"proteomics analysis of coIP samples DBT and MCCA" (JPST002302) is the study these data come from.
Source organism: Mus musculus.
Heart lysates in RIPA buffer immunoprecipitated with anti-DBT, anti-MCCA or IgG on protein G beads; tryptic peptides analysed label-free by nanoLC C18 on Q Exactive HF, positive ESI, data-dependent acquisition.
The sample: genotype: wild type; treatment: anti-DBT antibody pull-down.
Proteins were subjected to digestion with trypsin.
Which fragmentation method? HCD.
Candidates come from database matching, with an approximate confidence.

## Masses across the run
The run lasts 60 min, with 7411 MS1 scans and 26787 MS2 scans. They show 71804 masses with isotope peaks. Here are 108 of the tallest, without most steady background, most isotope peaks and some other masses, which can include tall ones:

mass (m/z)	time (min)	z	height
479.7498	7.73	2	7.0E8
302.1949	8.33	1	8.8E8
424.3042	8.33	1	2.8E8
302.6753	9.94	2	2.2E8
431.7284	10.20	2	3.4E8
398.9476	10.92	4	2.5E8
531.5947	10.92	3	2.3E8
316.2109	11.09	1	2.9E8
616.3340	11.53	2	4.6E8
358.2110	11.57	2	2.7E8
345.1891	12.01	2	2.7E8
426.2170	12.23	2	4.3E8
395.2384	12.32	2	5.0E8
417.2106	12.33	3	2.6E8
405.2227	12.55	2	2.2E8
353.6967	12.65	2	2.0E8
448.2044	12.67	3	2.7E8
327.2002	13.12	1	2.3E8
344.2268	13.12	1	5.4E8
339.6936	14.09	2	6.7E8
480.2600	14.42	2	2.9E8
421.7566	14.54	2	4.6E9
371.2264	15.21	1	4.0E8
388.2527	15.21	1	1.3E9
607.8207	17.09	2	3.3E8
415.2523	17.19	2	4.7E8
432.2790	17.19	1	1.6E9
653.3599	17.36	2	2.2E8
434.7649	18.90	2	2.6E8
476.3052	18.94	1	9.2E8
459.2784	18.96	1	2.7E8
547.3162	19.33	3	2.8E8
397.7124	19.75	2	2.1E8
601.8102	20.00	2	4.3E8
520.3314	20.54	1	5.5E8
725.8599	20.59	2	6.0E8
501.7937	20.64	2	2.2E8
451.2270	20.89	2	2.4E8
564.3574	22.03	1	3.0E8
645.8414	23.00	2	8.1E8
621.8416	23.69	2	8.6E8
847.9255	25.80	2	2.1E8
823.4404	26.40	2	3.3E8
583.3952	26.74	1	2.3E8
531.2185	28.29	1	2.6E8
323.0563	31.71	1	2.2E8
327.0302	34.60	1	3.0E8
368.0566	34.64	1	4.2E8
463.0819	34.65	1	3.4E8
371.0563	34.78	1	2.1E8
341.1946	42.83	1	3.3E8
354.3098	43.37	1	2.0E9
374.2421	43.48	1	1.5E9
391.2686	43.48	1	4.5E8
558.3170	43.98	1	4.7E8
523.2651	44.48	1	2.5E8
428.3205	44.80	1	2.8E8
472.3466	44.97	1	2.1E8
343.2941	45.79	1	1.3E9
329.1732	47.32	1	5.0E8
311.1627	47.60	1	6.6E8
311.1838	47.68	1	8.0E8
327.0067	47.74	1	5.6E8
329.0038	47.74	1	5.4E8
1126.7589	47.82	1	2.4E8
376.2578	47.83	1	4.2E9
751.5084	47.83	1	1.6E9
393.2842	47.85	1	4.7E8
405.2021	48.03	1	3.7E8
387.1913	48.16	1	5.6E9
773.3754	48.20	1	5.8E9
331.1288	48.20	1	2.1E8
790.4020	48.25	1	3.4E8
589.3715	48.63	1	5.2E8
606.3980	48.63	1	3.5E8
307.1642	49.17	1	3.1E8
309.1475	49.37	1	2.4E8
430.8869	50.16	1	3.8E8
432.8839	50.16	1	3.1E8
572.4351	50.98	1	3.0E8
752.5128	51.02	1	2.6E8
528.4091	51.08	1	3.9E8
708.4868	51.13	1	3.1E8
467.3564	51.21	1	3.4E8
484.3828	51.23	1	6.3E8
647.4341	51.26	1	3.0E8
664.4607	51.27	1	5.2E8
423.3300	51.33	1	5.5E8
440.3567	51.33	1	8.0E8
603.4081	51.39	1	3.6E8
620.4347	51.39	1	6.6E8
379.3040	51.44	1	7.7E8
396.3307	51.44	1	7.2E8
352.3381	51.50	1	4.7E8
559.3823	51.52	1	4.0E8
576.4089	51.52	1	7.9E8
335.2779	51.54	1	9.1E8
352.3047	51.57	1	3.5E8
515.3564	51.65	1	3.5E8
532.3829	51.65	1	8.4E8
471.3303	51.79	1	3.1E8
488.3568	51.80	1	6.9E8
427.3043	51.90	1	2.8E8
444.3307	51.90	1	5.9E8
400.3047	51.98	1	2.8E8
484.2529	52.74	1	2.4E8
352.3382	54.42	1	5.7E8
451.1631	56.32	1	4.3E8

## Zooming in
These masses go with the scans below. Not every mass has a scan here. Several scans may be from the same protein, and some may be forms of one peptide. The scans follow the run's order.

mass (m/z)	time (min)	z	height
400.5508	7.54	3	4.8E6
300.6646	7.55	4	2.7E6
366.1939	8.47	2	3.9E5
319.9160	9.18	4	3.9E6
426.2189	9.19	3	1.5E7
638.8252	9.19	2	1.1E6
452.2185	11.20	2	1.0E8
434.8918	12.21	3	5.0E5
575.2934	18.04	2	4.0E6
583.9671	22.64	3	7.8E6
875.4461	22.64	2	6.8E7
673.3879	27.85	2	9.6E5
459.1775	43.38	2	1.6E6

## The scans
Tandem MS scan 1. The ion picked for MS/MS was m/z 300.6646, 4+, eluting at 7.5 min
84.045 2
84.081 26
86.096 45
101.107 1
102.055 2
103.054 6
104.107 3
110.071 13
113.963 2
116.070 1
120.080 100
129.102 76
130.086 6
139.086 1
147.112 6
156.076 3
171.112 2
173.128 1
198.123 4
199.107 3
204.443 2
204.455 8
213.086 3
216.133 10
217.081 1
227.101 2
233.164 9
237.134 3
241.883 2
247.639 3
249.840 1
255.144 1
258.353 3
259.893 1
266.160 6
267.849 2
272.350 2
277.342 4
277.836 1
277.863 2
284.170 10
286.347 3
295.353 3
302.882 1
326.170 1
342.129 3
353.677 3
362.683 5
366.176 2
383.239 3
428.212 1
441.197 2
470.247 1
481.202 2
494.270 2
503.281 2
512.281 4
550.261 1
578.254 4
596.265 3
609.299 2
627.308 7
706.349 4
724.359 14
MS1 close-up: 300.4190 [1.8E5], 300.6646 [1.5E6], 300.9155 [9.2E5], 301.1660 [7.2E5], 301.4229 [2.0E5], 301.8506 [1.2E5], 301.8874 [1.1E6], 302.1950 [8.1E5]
Best hit: FISKPN[Deamidated]EVHK - 99%
Protein: Immunoglobulin heavy constant mu (Ighm, P01872)
Fragment annotation: 120.080 immonium F, 129.102 y1-H2O, 86.096 immonium L/I, 84.081 immonium K-NH3, 724.359 y6, 110.071 immonium H, 216.133 internal SK, 284.170 y2, 233.164 a2, 627.308 y5, 266.160 y2-H2O, 130.086 y1-NH3, 147.112 y1, 362.683 y6^2, 578.254 internal PN[Deamidated]EVH, 512.281 y4, 198.123 internal SK-H2O, 706.349 y6-H2O, 353.677 y6-H2O^2, 237.134 internal VH, 383.239 y3, 342.129 internal PN[Deamidated]E, 247.639 y4-H2O^2, 213.086 internal PN[Deamidated], 609.299 y5-H2O, 481.202 internal N[Deamidated]EVH, 84.045 immonium E-H2O, 441.197 internal PN[Deamidated]EV, 102.055 immonium E, 366.176 internal EVH, 494.270 y4-H2O, 428.212 internal SKPN[Deamidated], 470.247 y8^2, 101.107 immonium K

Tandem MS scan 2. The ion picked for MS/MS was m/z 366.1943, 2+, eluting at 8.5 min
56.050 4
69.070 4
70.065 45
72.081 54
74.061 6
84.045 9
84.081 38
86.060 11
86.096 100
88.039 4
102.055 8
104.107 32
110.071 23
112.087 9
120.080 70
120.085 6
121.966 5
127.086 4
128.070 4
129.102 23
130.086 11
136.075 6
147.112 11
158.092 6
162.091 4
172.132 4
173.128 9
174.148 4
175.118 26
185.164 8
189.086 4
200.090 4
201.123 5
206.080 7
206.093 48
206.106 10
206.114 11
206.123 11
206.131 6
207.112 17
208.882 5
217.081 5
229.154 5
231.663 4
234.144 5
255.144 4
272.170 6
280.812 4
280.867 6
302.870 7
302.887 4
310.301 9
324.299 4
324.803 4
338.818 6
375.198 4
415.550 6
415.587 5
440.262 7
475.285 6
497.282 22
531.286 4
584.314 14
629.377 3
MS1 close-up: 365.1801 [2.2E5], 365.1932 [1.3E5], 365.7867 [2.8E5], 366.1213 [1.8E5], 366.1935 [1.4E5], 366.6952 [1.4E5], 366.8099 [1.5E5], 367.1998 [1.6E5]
Best hit: FSGPAPR - 98%
Protein: Immunoglobulin heavy constant mu (Ighm, P01872)
Fragment annotation: 120.080 immonium F, 70.065 immonium P, 175.118 y1, 497.282 y5, 207.112 a2, 584.314 y6, 112.087 immonium R-NH3, 440.262 y4, 158.092 y1-NH3, 272.170 y2, 255.144 y2-NH3

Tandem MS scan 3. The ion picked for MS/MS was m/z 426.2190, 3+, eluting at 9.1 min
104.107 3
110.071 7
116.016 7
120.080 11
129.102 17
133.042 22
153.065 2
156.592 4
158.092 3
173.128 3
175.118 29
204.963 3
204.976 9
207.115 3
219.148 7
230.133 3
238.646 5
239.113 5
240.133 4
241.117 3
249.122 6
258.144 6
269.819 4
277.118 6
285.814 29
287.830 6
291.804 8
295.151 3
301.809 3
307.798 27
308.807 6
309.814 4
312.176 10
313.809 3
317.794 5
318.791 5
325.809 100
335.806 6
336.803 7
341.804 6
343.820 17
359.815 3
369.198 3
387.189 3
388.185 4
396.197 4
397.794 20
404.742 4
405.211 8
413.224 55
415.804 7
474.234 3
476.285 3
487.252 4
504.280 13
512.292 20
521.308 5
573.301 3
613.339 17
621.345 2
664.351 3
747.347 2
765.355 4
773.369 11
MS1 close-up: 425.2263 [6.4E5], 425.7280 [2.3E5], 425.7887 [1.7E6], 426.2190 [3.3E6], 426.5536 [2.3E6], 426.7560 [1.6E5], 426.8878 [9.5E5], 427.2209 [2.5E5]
Best hit: KEFVC[Carbamidomethyl]TVTHR - 99%
Protein: Immunoglobulin heavy constant mu (Ighm, P01872)
Fragment annotation: 413.224 y3, 175.118 y1, 133.042 immonium C(cam), 512.292 y4, 613.339 y5, 504.280 b4, 773.369 y6, 120.080 immonium F, 312.176 y2, 405.211 b3, 110.071 immonium H, 258.144 b2, 240.133 b2-H2O, 487.252 b4-NH3, 388.185 b3-NH3, 396.197 y3-NH3, 156.592 y2^2, 765.355 b6, 158.092 y1-NH3, 295.151 y2-NH3, 476.285 a4, 387.189 y6^2, 207.115 y3^2, 241.117 b2-NH3, 474.234 b8-H2O^2, 747.347 b6-H2O

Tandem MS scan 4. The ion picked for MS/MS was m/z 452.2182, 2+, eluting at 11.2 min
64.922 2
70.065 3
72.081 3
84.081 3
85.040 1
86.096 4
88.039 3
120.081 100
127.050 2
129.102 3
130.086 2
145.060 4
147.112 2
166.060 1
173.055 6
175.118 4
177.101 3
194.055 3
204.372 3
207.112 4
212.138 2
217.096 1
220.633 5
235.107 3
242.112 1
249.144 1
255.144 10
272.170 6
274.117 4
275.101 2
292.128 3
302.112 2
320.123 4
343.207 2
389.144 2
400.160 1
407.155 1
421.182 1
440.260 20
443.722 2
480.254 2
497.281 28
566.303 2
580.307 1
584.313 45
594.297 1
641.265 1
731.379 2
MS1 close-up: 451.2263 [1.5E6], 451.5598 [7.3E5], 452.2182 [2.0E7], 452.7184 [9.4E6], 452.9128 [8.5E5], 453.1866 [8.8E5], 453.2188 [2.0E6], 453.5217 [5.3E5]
Compared with scan 2, this peptide measures about 172.05 Da heavier. The peaks in common include that scan's y1, y2, y4, y5 and y6.
Best hit: DGFSGPAPR - 99%
Protein: Immunoglobulin heavy constant mu (Ighm, P01872)
Fragment annotation: 120.081 immonium F, 584.313 y6, 497.281 y5, 440.260 y4, 255.144 y2-NH3, 272.170 y2, 173.055 b2, 220.633 y4^2, 320.123 b3, 145.060 a2, 207.112 internal FS-CO, 175.118 y1, 70.065 immonium P, 235.107 internal FS, 292.128 a3, 88.039 a1, 343.207 y3, 731.379 y7, 389.144 b4-H2O, 302.112 b3-H2O, 480.254 y5-NH3, 566.303 y6-H2O, 242.112 internal SGP, 249.144 y5^2, 407.155 b4, 217.096 internal FS-H2O

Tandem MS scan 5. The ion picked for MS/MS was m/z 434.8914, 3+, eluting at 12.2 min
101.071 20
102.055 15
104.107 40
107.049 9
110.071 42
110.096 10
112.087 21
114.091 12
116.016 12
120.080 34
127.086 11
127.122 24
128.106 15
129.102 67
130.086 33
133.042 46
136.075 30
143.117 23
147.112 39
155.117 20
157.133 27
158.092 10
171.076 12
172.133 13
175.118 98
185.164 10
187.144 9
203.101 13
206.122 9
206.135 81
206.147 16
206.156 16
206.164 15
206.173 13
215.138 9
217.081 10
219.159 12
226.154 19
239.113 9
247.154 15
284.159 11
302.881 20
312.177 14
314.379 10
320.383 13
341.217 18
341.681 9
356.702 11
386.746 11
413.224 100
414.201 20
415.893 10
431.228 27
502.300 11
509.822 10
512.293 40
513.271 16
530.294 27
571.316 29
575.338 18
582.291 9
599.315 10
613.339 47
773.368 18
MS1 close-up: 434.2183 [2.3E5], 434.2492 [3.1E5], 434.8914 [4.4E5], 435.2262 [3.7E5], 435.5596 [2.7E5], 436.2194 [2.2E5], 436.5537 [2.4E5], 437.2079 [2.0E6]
Against scan 3, the neutral mass is about 26.02 Da heavier. The peaks in common include scan 3's y1, y2, y3, y4, y5 and y6. Shifted by that mass: scan 3's b2 to 284.159, b3 to 431.228, b4 to 530.294.
Best hit: [Delta:H(2)C(2)]-KEFVC[Carbamidomethyl]TVTHR - 75%
Protein: Immunoglobulin heavy constant mu (Ighm, P01872), if the peptide is right
Fragment annotation: 413.224 y3, 175.118 y1, 613.339 y5, 133.042 immonium C(cam), 110.071 immonium H, 512.293 y4, 120.080 immonium F, 431.228 b3, 530.294 b4, 127.122 a1, 112.087 immonium R-NH3, 155.117 b1, 414.201 b3-NH3, 773.368 y6, 513.271 b4-NH3, 102.055 immonium E, 312.177 y2, 284.159 b2, 502.300 a4, 158.092 y1-NH3

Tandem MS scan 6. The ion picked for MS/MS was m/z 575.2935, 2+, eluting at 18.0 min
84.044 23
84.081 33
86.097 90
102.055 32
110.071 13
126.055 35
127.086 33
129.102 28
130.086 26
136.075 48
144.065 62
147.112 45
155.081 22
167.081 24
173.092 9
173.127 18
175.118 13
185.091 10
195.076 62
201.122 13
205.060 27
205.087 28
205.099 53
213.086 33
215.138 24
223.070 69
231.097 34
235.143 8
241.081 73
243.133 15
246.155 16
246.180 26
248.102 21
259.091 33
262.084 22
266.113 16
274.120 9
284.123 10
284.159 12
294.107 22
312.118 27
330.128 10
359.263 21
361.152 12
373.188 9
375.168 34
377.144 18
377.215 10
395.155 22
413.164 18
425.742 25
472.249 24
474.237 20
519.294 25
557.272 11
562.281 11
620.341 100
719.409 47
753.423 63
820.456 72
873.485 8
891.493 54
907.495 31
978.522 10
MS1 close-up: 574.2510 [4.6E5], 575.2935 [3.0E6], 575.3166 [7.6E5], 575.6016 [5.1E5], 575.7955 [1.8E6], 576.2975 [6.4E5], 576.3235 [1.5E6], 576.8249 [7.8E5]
Best hit: [Acetyl]-ESATVTC[Carbamidomethyl]LVK - 85%
Protein: Immunoglobulin heavy constant mu (Ighm, P01872)
Fragment annotation: 620.341 y5, 86.097 immonium L/I, 241.081 b2-H2O, 820.456 y7, 144.065 a1, 891.493 y8, 719.409 y6, 147.112 y1, 231.097 a2, 375.168 internal TC[Carbamidomethyl]L, 259.091 b2, 84.081 immonium K-NH3, 102.055 immonium E, 129.102 y1-H2O, 312.118 b3-H2O, 246.180 y2, 130.086 y1-NH3, 519.294 y4, 84.044 immonium E-H2O, 262.084 internal TC[Carbamidomethyl], 155.081 internal AT-H2O, 359.263 y3, 474.237 internal VTC[Carbamidomethyl]L, 173.127 internal TV-CO, 413.164 b4-H2O, 201.122 internal TV, 361.152 internal VTC[Carbamidomethyl], 330.128 b3, 978.522 y9, 173.092 internal AT, 274.120 internal C[Carbamidomethyl]L, 373.188 internal C[Carbamidomethyl]LV, 873.485 y8-H2O

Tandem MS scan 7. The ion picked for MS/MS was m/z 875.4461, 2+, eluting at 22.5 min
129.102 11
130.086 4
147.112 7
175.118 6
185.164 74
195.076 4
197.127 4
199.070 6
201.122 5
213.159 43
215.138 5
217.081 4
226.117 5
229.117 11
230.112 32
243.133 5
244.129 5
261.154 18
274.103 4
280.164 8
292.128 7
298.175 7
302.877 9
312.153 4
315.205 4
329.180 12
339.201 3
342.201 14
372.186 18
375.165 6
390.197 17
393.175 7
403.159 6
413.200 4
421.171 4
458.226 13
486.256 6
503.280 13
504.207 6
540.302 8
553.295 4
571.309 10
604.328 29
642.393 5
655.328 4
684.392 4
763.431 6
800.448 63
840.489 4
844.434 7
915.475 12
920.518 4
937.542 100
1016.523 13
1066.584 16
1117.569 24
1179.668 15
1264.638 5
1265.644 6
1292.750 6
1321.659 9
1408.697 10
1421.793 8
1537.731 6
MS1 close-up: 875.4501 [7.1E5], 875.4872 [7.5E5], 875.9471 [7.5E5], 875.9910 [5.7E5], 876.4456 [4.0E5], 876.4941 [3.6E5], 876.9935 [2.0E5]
Best hit: LVESGFTTDPVTIENK - 99%
Protein: Immunoglobulin heavy constant mu (Ighm, P01872)
Fragment annotation: 185.164 a2, 800.448 y7, 213.159 b2, 604.328 y5, 1117.569 y10, 261.154 y2, 372.186 y3-H2O, 390.197 y3, 342.201 b3, 1016.523 y9, 503.280 y4, 915.475 y8, 129.102 y1-H2O, 229.117 internal VE, 1408.697 y13, 1321.659 y12, 280.164 internal PVT-H2O, 540.302 internal PVTIE, 298.175 internal PVT, 393.175 internal SGFT, 292.128 internal SGF, 147.112 y1, 1537.731 y14, 486.256 b5, 199.070 internal ES-H2O, 1265.644 y11 13C, 243.133 internal IE, 201.122 internal VT, 1264.638 y11, 244.129 y2-NH3, 215.138 internal TI, 421.171 internal ESGF, 197.127 internal PV, 413.200 internal TDPV, 130.086 y1-NH3, 274.103 internal ESG, 312.153 internal DPV, 217.081 internal ES
Probable co-eluting peptide: TQVELLEPPTPELKR (2+, m/z 875.49): 175.118 y1, 230.112 b2, 329.180 b3, 458.226 b4, 571.309 b5, 642.393 y5, 684.392 b6, 840.489 y7, 937.542 y8, 1066.584 y9, 1179.668 y10, 1292.750 y11, 1421.793 y12

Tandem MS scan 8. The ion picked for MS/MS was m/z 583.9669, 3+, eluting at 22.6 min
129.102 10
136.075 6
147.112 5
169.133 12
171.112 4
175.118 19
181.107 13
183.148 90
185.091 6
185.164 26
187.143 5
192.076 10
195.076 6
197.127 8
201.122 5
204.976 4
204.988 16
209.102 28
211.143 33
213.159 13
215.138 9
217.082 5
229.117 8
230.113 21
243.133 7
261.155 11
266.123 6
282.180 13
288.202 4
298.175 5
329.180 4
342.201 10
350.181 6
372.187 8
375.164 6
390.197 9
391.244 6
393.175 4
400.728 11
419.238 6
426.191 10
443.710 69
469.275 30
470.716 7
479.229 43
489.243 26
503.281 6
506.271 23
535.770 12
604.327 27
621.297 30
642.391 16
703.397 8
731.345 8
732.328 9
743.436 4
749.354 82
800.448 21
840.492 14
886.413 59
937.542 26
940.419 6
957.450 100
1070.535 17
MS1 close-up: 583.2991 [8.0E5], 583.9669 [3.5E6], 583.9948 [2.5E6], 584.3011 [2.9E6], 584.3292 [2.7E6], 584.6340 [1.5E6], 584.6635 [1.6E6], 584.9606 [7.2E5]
The same neutral mass as scan 7, at another charge and at about the same time. Shared peaks include scan 7's b2, b3, y1, y2, y3, y4, y5 and y7.
Best hit: LVESGFTTDPVTIENK - 90%
Protein: Immunoglobulin heavy constant mu (Ighm, P01872)
Fragment annotation: 604.327 y5, 185.164 a2, 800.448 y7, 213.159 b2, 261.155 y2, 400.728 y7^2, 129.102 y1-H2O, 342.201 b3, 390.197 y3, 703.397 y6, 372.187 y3-H2O, 503.281 y4, 147.112 y1
Probable co-eluting peptide: TQVELLEPPTPELKR (3+, m/z 584.00): 175.118 y1, 230.113 b2, 329.180 b3, 642.391 y5, 743.436 y6, 840.492 y7, 937.542 y8

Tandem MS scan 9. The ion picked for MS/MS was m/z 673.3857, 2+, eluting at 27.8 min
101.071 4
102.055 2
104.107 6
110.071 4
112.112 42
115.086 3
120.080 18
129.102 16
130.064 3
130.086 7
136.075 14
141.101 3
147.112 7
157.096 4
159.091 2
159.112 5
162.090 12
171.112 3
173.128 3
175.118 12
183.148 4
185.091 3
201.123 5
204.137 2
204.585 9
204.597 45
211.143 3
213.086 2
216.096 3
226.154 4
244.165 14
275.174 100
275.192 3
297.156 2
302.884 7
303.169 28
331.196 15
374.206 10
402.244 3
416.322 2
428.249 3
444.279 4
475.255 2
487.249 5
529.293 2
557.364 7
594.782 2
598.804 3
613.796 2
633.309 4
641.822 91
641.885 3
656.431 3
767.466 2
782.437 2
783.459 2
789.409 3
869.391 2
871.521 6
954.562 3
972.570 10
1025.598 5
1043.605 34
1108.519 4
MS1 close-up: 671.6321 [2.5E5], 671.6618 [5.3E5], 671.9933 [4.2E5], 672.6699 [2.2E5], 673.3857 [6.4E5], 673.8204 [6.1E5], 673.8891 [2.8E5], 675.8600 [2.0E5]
Best hit: [Delta:H(2)C(2)]-YLATSQVLLSPK - 90%
Protein: Immunoglobulin heavy constant mu (Ighm, P01872)
Fragment annotation: 275.174 a2, 1043.605 y10, 303.169 b2, 129.102 y1-H2O, 331.196 y3, 244.165 y2, 136.075 immonium Y, 162.090 a1, 972.570 y9, 374.206 b3, 147.112 y1, 557.364 y5, 130.086 y1-NH3, 871.521 y8, 1025.598 y10-H2O, 201.123 internal LS, 157.096 internal SP-CO, 444.279 y4, 101.071 immonium Q, 226.154 y2-H2O, 216.096 internal SQ, 173.128 internal LS-CO, 954.562 y9-H2O, 428.249 internal SQVL, 789.409 b7, 656.431 y6, 185.091 internal SP, 767.466 y7-NH3, 475.255 b4

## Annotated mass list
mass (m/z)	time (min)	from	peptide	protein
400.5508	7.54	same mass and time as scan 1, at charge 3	FISKPN[Deamidated]EVHK	Ighm
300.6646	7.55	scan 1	FISKPN[Deamidated]EVHK	Ighm
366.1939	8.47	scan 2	FSGPAPR	Ighm
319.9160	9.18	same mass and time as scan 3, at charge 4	KEFVC[Carbamidomethyl]TVTHR	Ighm
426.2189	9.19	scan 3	KEFVC[Carbamidomethyl]TVTHR	Ighm
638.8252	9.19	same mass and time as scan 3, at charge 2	KEFVC[Carbamidomethyl]TVTHR	Ighm
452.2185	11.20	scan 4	DGFSGPAPR	Ighm
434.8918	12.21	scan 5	[Delta:H(2)C(2)]-KEFVC[Carbamidomethyl]TVTHR (uncertain)	Ighm, if the peptide is right
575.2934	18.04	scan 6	[Acetyl]-ESATVTC[Carbamidomethyl]LVK	Ighm
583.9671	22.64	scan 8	LVESGFTTDPVTIENK	Ighm
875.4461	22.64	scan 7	LVESGFTTDPVTIENK	Ighm
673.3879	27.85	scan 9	[Delta:H(2)C(2)]-YLATSQVLLSPK	Ighm
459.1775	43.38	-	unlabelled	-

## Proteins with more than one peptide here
- Scans 1, 2, 3, 4, 6, 7, 8 and 9: 7 peptides of Immunoglobulin heavy constant mu (Ighm, P01872). These scans cover residues 65-76, 121-129, 155-170, 300-309, 318-327 and 346-355 of its 454 residues. Scan 5 may belong here too.